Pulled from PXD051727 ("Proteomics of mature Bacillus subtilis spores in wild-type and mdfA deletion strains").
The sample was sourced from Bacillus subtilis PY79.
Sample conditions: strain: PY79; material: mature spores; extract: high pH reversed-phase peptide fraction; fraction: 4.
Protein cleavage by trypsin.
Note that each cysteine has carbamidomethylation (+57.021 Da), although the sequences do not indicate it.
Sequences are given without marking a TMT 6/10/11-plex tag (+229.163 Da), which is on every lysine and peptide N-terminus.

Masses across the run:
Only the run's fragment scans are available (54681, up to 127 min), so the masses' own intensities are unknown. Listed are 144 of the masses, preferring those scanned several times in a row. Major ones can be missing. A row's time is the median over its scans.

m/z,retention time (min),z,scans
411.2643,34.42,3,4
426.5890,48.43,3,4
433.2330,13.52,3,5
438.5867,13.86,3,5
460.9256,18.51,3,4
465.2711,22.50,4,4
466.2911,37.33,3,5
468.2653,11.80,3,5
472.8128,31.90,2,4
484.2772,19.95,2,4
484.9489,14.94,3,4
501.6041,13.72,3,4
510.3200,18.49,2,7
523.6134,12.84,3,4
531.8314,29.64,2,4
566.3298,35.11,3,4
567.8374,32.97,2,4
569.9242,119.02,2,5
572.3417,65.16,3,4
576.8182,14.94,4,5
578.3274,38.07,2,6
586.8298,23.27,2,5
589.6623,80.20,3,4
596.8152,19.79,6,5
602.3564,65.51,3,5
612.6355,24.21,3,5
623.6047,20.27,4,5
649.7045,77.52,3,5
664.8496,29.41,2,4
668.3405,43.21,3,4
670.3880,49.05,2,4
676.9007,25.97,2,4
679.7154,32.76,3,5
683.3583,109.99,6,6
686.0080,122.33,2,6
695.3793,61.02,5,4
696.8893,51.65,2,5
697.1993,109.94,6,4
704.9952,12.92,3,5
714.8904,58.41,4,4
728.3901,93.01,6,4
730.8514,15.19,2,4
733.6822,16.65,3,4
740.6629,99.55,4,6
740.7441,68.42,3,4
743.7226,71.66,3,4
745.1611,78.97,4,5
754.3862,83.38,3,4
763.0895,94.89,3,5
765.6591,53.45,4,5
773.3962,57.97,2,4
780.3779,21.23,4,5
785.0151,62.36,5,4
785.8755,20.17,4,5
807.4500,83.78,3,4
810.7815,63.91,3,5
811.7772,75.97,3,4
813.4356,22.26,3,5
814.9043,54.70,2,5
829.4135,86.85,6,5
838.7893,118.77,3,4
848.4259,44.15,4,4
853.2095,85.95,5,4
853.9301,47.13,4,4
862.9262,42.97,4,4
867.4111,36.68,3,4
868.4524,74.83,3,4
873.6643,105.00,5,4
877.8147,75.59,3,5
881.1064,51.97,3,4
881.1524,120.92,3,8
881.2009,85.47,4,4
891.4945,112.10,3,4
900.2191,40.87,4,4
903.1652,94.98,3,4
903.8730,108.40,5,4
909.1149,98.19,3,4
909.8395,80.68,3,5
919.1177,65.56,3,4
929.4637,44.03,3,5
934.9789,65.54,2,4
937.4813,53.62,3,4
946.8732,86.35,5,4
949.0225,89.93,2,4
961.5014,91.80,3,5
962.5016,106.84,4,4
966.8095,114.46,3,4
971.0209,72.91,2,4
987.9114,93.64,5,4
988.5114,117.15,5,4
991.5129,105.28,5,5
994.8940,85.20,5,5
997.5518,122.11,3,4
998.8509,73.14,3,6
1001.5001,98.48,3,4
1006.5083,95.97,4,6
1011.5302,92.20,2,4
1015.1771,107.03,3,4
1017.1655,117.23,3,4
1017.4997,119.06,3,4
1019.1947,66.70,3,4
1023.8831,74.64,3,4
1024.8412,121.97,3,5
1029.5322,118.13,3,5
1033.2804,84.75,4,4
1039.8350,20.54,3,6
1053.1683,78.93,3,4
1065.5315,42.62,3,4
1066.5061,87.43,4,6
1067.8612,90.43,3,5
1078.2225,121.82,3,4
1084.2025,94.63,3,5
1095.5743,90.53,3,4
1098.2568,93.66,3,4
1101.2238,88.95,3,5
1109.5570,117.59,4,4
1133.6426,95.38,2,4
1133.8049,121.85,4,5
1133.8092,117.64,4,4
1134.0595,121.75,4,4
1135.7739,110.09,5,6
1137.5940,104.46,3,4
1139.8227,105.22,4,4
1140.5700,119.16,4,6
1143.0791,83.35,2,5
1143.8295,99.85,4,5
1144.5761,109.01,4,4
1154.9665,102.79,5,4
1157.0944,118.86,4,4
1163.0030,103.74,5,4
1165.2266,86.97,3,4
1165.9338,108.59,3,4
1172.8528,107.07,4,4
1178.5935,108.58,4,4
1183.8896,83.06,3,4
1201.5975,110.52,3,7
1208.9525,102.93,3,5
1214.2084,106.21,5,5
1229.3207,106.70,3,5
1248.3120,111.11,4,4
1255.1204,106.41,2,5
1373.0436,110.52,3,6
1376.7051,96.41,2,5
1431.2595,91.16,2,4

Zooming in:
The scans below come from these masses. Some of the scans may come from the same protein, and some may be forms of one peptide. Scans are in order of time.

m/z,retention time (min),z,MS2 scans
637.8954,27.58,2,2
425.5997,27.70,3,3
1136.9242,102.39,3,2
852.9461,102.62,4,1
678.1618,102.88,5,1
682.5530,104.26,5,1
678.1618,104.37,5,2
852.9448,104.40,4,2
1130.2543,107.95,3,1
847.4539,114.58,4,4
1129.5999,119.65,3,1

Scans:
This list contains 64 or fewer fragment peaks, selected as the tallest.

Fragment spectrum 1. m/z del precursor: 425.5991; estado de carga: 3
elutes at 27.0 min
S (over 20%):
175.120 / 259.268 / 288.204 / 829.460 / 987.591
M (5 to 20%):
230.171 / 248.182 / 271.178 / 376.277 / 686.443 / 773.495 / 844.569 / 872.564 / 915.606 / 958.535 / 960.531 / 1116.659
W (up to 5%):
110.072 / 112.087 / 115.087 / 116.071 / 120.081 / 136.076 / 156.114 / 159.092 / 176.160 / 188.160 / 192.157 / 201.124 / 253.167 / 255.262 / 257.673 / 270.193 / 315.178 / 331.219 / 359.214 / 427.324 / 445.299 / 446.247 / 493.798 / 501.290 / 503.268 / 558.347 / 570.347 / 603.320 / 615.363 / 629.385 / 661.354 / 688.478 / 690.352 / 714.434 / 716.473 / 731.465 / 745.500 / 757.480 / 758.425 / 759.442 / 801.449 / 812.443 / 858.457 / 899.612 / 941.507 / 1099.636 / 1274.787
Top hit: EKGVDIR
Estimated probability: 0.98
Source protein: Dihydrolipoyllysine-residue acetyltransferase component of pyruvate dehydrogenase complex (pdhC, P21883)
Annotation: y(2) = 288.204, b(5) = 987.591, y(1) = 175.120, cleaved tag = 230.171, a(4) = 844.569, b(3) = 773.495, b(4) = 872.564, y(2)-17 = 271.178, p = 1274.787, b(1) = 359.214, int. KGVD = 629.385, a(2) = 688.478, a(1) = 331.219, a(3) = 745.500, b(2) = 716.473, y(2)-18 = 270.193, R-17 immonium = 112.087

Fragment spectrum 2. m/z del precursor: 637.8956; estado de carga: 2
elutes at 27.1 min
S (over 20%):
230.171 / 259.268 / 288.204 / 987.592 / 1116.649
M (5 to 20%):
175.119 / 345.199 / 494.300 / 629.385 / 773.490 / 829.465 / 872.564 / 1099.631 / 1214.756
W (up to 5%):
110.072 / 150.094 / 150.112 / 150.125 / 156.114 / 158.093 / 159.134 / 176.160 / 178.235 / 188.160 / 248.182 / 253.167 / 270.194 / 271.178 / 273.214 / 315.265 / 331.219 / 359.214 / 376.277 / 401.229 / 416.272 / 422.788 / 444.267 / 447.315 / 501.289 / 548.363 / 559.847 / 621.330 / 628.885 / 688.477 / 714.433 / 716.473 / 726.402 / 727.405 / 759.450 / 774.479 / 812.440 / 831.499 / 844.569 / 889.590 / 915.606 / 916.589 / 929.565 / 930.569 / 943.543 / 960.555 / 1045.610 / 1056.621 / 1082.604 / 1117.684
Same neutral mass as scan 1, in a different charge state and at about the same time. Recurring here: that scan's b(1), b(2), b(3), b(4), b(5), y(1) and y(2).
Top hit: EKGVDIR
Estimated probability: 0.99
Source protein: Dihydrolipoyllysine-residue acetyltransferase component of pyruvate dehydrogenase complex (pdhC, P21883)
Annotation: y(2) = 288.204, b(5) = 987.592, cleaved tag = 230.171, y(1) = 175.119, b(5)(2+) = 494.300, p-17(2+) = 629.385, b(4) = 872.564, b(3) = 773.490, a(4) = 844.569, y(2)-17 = 271.178, b(1) = 359.214, b(2) = 716.473, y(6) = 916.589, y(1)-17 = 158.093, a(1) = 331.219, a(2) = 688.477, y(2)-18 = 270.194

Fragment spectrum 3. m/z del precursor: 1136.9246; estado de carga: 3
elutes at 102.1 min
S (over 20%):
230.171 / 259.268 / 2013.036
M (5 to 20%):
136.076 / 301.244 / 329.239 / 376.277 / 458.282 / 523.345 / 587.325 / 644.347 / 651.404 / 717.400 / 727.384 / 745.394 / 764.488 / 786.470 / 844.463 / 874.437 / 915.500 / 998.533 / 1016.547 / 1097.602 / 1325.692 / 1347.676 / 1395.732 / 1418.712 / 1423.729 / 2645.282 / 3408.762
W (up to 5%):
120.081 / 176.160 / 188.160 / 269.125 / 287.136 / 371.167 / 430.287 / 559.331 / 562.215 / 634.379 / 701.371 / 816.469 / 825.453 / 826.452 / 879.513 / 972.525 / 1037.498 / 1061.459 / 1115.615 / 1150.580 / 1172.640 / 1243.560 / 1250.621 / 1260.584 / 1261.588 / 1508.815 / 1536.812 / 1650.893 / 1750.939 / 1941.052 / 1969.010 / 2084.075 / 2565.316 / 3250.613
Top hit: no confident match

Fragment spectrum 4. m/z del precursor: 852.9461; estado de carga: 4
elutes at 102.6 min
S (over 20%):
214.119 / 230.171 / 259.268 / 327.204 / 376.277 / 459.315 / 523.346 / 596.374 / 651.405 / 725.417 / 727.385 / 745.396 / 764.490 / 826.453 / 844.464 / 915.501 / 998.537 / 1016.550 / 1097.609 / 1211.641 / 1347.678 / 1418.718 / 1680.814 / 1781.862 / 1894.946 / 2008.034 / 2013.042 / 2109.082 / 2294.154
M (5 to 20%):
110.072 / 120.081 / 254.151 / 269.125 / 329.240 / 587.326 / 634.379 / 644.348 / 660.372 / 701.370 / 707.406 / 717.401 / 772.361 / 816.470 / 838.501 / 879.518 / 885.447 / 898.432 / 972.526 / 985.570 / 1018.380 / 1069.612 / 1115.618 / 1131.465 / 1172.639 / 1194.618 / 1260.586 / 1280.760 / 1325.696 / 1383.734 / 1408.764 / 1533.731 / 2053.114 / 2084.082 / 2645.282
Top hit: VEEGTVATVGQTIITFDAPGYEDLQFK with a sodium ion in place of a proton (+21.982 Da) (unlocalised)
Estimated probability: 0.90
Source protein: Dihydrolipoyllysine-residue acetyltransferase component of pyruvate dehydrogenase complex (pdhC, P21883)
Annotation: b(8)-18 = 998.537, b(5) = 745.396, b(6) = 844.464, y(14) = 1894.946, y(1) = 376.277, b(7) = 915.501, b(17) = 2013.042, y(13) = 1781.862, y(2) = 523.346, b(8) = 1016.550, b(5)-18 = 727.385, cleaved tag = 230.171, b(6)-18 = 826.453, y(3) = 651.405, y(12) = 1680.814, b(9)-18 = 1097.609, y(15) = 2008.034, y(4) = 764.490, y(18) = 2294.154, y(16) = 2109.082, y(5) = 879.518, b(4) = 644.348, b(10) = 1172.639, b(3) = 587.326, F immonium = 120.081, a(5) = 717.401, y(3)-17 = 634.379, b(9) = 1115.618, b(23) = 2645.282, b(1) = 329.240, a(6) = 816.470, b(12)-18 = 1383.734, y(9) = 1325.696, b(18) = 2084.082

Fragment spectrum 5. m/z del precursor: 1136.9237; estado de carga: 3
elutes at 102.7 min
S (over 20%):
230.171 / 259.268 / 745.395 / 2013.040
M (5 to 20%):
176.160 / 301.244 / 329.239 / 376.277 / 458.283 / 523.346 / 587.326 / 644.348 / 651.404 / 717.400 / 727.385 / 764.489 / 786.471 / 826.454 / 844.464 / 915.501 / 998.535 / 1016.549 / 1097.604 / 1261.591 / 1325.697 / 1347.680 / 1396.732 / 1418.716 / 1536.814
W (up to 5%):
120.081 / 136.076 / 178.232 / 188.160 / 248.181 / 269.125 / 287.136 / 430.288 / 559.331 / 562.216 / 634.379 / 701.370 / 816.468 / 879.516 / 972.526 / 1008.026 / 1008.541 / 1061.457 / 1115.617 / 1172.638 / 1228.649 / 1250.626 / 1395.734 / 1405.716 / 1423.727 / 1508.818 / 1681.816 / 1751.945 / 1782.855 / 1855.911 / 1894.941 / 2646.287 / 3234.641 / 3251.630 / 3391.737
Same neutral mass as scan 4, in a different charge state and at about the same time. Shared peaks include that scan's b(17), y(1), y(2), y(3), y(4), y(5), y(9) and y(14).
Top hit: VEEGTVATVGQTIITFDAPGYEDLQFK with a sodium ion in place of a proton (+21.982 Da) (unlocalised)
Estimated probability: 0.90
Source protein: Dihydrolipoyllysine-residue acetyltransferase component of pyruvate dehydrogenase complex (pdhC, P21883)
Annotation: cleaved tag = 230.171, b(17) = 2013.040, b(5) = 745.395, b(7) = 915.501, b(6) = 844.464, y(1) = 376.277, b(8) = 1016.549, y(4) = 764.489, y(2) = 523.346, b(8)-18 = 998.535, b(2) = 458.283, b(1) = 329.239, a(1) = 301.244, b(3) = 587.326, b(6)-18 = 826.454, b(5)-18 = 727.385, y(3) = 651.404, b(9)-18 = 1097.604, a(5) = 717.400, b(4) = 644.348, y(10) = 1396.732, y(9) = 1325.697, a(3) = 559.331, y(5) = 879.516, a(2) = 430.288, a(6) = 816.468, b(9) = 1115.617, b(10) = 1172.638, int. GQT-18 = 269.125, int. PGYED = 562.216, y(3)-17 = 634.379, y(8) = 1228.649, y(14) = 1894.941, Y immonium = 136.076, F immonium = 120.081, int. GQT = 287.136

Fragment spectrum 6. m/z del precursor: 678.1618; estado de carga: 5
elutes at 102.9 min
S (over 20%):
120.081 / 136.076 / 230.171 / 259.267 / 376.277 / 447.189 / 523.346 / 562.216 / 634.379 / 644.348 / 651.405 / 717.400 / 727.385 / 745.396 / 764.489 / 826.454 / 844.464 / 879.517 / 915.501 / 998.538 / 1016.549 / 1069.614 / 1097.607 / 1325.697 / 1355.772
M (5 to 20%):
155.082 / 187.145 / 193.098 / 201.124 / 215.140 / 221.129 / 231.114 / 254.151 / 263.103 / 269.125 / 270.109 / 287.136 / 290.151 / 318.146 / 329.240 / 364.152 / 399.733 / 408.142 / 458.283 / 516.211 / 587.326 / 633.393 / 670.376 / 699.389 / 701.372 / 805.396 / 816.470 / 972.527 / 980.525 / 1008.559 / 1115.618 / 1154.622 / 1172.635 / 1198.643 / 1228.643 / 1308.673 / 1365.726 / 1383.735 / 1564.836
Compared with scan 5, this peptide measures about 21.98 Da lighter. The peaks in common include scan 5's b(10), y(1), y(2), y(3), y(4), y(5), y(8) and y(9).
Top hit: VEEGTVATVGQTIITFDAPGYEDLQFK
Estimated probability: 0.99
Source protein: Dihydrolipoyllysine-residue acetyltransferase component of pyruvate dehydrogenase complex (pdhC, P21883)
Annotation: y(2) = 523.346, b(5) = 745.396, y(1) = 376.277, b(5)-18 = 727.385, b(8)-18 = 998.538, b(6) = 844.464, y(3) = 651.405, b(7) = 915.501, int. PGYED = 562.216, y(9) = 1325.697, b(9)-18 = 1097.607, b(8) = 1016.549, b(6)-18 = 826.454, b(4) = 644.348, F immonium = 120.081, cleaved tag = 230.171, y(3)-17 = 634.379, y(5) = 879.517, y(4) = 764.489, int. PGYE = 447.189, Y immonium = 136.076, a(5) = 717.400, b(3) = 587.326, b(12)-18 = 1383.735, int. PG = 155.082, b(10) = 1172.635, y(6) = 1008.559, y(3)-18 = 633.393, int. GQT-18 = 269.125, b(2) = 458.283, int. PGY = 318.146, int. TFD = 364.152, y(8) = 1228.643, b(10)-18 = 1154.622, b(9) = 1115.618, b(1) = 329.240, a(6) = 816.470, int. TV = 201.124, int. TI = 215.140, int. GQT = 287.136, int. FD = 263.103, int. YED = 408.142, y(9)-17 = 1308.673, int. TI-28 = 187.145

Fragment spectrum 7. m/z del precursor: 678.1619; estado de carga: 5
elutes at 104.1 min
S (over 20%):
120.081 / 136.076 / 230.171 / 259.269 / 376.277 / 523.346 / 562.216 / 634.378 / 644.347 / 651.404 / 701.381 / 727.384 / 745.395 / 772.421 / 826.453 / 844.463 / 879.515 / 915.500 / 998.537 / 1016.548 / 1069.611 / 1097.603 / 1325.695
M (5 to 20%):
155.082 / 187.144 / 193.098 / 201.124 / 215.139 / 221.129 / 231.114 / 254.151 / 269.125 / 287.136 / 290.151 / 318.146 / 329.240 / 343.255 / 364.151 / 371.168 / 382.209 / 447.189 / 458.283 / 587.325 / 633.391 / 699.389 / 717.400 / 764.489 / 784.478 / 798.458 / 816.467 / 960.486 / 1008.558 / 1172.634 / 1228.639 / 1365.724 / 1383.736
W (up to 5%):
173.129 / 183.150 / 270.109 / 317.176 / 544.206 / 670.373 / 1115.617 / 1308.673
The same precursor as scan 6. The peaks in common include that scan's y(1), y(2), y(3), y(4), y(5), y(6), y(8) and y(9).
Top hit: VEEGTVATVGQTIITFDAPGYEDLQFK
Estimated probability: 0.99
Source protein: Dihydrolipoyllysine-residue acetyltransferase component of pyruvate dehydrogenase complex (pdhC, P21883)
Annotation: y(2) = 523.346, b(5) = 745.395, y(1) = 376.277, b(5)-18 = 727.384, b(8)-18 = 998.537, b(6) = 844.463, y(3) = 651.404, b(7) = 915.500, int. PGYED = 562.216, b(8) = 1016.548, F immonium = 120.081, b(9)-18 = 1097.603, b(4) = 644.347, b(6)-18 = 826.453, cleaved tag = 230.171, y(9) = 1325.695, y(3)-17 = 634.378, y(5) = 879.515, Y immonium = 136.076, int. PGYE = 447.189, y(4) = 764.489, a(5) = 717.400, int. PG = 155.082, b(2) = 458.283, b(3) = 587.325, int. GQT-18 = 269.125, b(12)-18 = 1383.736, y(3)-18 = 633.391, int. TV = 201.124, int. TFD = 364.151, y(8) = 1228.639, y(6) = 1008.558, b(10) = 1172.634, int. PGY = 318.146, int. GQT = 287.136, int. TI = 215.139, a(6) = 816.467, b(1) = 329.240, int. TI-28 = 187.144, int. TV-28 = 173.129, y(9)-17 = 1308.673, b(9) = 1115.617

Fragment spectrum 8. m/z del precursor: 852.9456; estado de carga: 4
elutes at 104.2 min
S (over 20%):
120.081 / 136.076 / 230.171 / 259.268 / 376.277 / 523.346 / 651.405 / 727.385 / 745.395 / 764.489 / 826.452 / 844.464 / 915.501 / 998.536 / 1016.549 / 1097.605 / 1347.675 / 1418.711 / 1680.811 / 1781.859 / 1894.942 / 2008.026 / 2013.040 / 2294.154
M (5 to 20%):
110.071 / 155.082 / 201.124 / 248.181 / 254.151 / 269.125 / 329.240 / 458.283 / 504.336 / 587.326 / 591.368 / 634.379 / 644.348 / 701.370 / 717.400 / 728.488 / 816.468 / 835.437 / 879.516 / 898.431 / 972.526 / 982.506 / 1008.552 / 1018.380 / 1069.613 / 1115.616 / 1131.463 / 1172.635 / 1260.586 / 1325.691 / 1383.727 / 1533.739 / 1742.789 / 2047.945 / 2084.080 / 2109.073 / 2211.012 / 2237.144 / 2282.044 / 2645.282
Same precursor as scan 4, but 2 min later. Recurring here: scan 4's y(5), y(9), y(12), y(13), y(14), y(15), y(16) and y(18).
Top hit: VEEGTVATVGQTIITFDAPGYEDLQFK and a sodium ion in place of a proton (+21.982 Da), position not fixed by the fragments
Estimated probability: 0.90
Source protein: Dihydrolipoyllysine-residue acetyltransferase component of pyruvate dehydrogenase complex (pdhC, P21883)
Annotation: b(5) = 745.395, b(8)-18 = 998.536, y(14) = 1894.942, b(6) = 844.464, y(1) = 376.277, b(17) = 2013.040, b(7) = 915.501, y(13) = 1781.859, b(8) = 1016.549, y(2) = 523.346, b(5)-18 = 727.385, cleaved tag = 230.171, b(6)-18 = 826.452, y(3) = 651.405, y(15) = 2008.026, b(9)-18 = 1097.605, Y immonium = 136.076, y(4) = 764.489, y(12) = 1680.811, y(18) = 2294.154, F immonium = 120.081, y(16) = 2109.073, b(4) = 644.348, y(11) = 1533.739, b(10) = 1172.635, a(5) = 717.400, y(5) = 879.516, int. PG = 155.082, y(3)-17 = 634.379, b(3) = 587.326, b(9) = 1115.616, b(12)-18 = 1383.727, b(2) = 458.283, b(23) = 2645.282, y(17) = 2237.144, a(6) = 816.468, int. TV = 201.124, y(9) = 1325.691, y(6) = 1008.552, b(1) = 329.240, b(18) = 2084.080

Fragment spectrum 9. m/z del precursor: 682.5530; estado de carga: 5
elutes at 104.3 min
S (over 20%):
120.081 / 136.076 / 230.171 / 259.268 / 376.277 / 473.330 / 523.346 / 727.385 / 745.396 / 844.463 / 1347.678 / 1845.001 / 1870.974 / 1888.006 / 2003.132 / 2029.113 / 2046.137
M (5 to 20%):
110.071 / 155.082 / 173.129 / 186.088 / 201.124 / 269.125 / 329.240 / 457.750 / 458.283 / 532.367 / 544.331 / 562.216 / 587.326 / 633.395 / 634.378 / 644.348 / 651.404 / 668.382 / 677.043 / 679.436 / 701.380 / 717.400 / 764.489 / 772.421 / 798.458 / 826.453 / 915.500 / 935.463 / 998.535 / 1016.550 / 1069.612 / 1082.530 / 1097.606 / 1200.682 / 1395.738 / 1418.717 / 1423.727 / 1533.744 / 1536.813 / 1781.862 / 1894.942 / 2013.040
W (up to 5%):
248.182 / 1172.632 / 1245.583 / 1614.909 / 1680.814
Same neutral mass as scan 5, in a different charge state, but 2 min later. A modification may sit on another residue here, which would move the fragments between the two sites. The peaks in common include scan 5's b(7), b(8), b(10), y(1), y(2), y(3), y(4) and y(14).
Top hit: VEEGTVATVGQTIITFDAPGYEDLQFK with a sodium ion in place of a proton (+21.982 Da) (unlocalised)
Estimated probability: 0.90
Source protein: Dihydrolipoyllysine-residue acetyltransferase component of pyruvate dehydrogenase complex (pdhC, P21883)
Annotation: y(1) = 376.277, b(5) = 745.396, y(2) = 523.346, cleaved tag = 230.171, b(5)-18 = 727.385, y(9) = 1347.678, F immonium = 120.081, b(6) = 844.463, Y immonium = 136.076, y(10) = 1418.717, b(8)-18 = 998.535, y(3) = 651.404, b(4) = 644.348, b(6)-18 = 826.453, b(7) = 915.500, b(8) = 1016.550, y(11) = 1533.744, a(5) = 717.400, y(3)-17 = 634.378, y(13) = 1781.862, y(14) = 1894.942, b(3) = 587.326, b(2) = 458.283, y(4) = 764.489, b(9)-18 = 1097.606, b(1) = 329.240, y(3)-18 = 633.395, y(12) = 1680.814, b(10) = 1172.632

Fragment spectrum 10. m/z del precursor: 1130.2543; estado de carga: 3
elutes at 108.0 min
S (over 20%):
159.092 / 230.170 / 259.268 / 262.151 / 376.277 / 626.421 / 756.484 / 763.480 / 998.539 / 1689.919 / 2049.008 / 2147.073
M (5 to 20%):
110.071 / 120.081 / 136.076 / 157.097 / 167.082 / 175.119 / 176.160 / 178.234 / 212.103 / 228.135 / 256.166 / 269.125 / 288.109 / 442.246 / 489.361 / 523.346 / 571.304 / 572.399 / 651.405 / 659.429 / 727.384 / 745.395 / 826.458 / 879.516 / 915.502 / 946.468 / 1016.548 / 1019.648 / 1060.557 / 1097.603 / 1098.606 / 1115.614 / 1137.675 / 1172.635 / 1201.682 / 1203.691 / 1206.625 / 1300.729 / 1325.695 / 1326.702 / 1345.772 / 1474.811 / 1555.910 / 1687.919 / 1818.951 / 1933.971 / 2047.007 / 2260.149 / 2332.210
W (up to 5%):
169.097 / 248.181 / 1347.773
Top hit: VEEGTVATVGQ(deam)TIITFDAPGYEDLQFK at M+1
Estimated probability: 0.90
Source protein: Dihydrolipoyllysine-residue acetyltransferase component of pyruvate dehydrogenase complex (pdhC, P21883)
Annotation: y(1) = 376.277, cleaved tag = 230.170, b(8)-18 = 998.539, b(7) = 915.502, b(8) = 1016.548, b(5) = 745.395, y(9) iso1 = 1326.702, y(2) = 523.346, Y immonium = 136.076, F immonium = 120.081, b(6)-18 = 826.458, b(9)-18 iso1 = 1098.606, b(10) = 1172.635, b(9)-18 = 1097.603, b(5)-18 = 727.384, y(5) = 879.516, y(3) = 651.405, b(9) = 1115.614, y(9) = 1325.695

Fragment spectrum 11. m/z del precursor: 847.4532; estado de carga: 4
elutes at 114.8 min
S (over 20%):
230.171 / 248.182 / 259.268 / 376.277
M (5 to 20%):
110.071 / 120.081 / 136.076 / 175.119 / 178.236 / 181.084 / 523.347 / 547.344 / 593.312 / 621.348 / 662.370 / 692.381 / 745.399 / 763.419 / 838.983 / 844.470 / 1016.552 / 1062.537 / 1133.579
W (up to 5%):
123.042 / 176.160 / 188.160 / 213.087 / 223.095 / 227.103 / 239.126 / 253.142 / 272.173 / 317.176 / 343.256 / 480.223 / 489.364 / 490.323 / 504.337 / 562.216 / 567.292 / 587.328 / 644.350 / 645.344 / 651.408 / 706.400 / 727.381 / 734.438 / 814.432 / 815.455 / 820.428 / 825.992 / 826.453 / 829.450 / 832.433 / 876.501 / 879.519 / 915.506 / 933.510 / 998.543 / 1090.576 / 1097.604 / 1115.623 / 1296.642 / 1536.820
The same neutral mass as scan 7, in a different charge state, but 11 min later. Recurring here: that scan's b(6), b(7), b(8), b(9), y(1), y(2), y(3) and y(5).
Top hit: VEEGTVATVGQTIITFDAPGYEDLQFK
Estimated probability: 0.90
Source protein: Dihydrolipoyllysine-residue acetyltransferase component of pyruvate dehydrogenase complex (pdhC, P21883)
Annotation: cleaved tag = 230.171, y(1) = 376.277, Y immonium = 136.076, b(5) = 745.399, y(2) = 523.347, F immonium = 120.081, b(8) = 1016.552, b(6) = 844.470, b(8)-18 = 998.543, b(7) = 915.506, int. PGYED = 562.216, y(3) = 651.408, b(9)-18 = 1097.604, b(9) = 1115.623, b(4) = 644.350, b(6)-18 = 826.453, y(5) = 879.519, b(5)-18 = 727.381, b(3) = 587.328

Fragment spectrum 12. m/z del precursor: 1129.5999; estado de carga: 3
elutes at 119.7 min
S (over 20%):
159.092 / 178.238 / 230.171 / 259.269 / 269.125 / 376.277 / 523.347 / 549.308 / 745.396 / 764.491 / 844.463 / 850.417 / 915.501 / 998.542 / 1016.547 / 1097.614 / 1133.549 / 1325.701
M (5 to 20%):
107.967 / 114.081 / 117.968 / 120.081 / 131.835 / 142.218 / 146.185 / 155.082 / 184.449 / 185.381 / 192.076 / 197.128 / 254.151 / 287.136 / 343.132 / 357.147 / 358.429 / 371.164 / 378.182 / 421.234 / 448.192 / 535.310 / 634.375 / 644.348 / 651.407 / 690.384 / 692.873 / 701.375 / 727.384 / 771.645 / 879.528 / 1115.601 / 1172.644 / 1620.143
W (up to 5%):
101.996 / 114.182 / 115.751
Same neutral mass as scan 7, in a different charge state, but 16 min later. Recurring here: that scan's b(7), b(8), b(10), y(1), y(2), y(3), y(4) and y(9).
Top hit: VEEGTVATVGQTIITFDAPGYEDLQFK
Estimated probability: 0.99
Source protein: Dihydrolipoyllysine-residue acetyltransferase component of pyruvate dehydrogenase complex (pdhC, P21883)
Annotation: y(9) = 1325.701, b(8) = 1016.547, b(7) = 915.501, b(6) = 844.463, b(5) = 745.396, b(8)-18 = 998.542, y(1) = 376.277, cleaved tag = 230.171, y(2) = 523.347, b(9)-18 = 1097.614, y(4) = 764.491, int. GQT-18 = 269.125, b(10) = 1172.644, y(3) = 651.407, b(5)-18 = 727.384, int. PG = 155.082, y(3)-17 = 634.375, int. GQT = 287.136, b(4) = 644.348, F immonium = 120.081

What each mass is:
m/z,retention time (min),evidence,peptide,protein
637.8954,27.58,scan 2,EKGVDIR,pdhC
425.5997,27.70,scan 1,EKGVDIR,pdhC
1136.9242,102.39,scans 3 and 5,VEEGTVATVGQTIITFDAPGYEDLQFK + a sodium ion in place of a proton (+21.982 Da) (site open),pdhC
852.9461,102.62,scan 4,"VEEGTVATVGQTIITFDAPGYEDLQFK, carrying a sodium ion in place of a proton (+21.982 Da) at an undetermined site",pdhC
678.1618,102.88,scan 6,VEEGTVATVGQTIITFDAPGYEDLQFK,pdhC
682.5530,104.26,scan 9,"VEEGTVATVGQTIITFDAPGYEDLQFK and a sodium ion in place of a proton (+21.982 Da), position not fixed by the fragments",pdhC
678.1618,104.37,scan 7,VEEGTVATVGQTIITFDAPGYEDLQFK,pdhC
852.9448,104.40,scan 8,VEEGTVATVGQTIITFDAPGYEDLQFK with a sodium ion in place of a proton (+21.982 Da); the site is not settled,pdhC
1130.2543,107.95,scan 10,VEEGTVATVGQ(deam)TIITFDAPGYEDLQFK at M+1,pdhC
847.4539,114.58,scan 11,VEEGTVATVGQTIITFDAPGYEDLQFK,pdhC
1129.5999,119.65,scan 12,VEEGTVATVGQTIITFDAPGYEDLQFK,pdhC

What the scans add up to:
- Scans 1, 2, 4, 5, 6, 7, 8, 9, 10, 11 and 12: 2 peptides of Dihydrolipoyllysine-residue acetyltransferase component of pyruvate dehydrogenase complex (pdhC, P21883). These scans cover residues 61-87 and 152-158 of its 442 residues.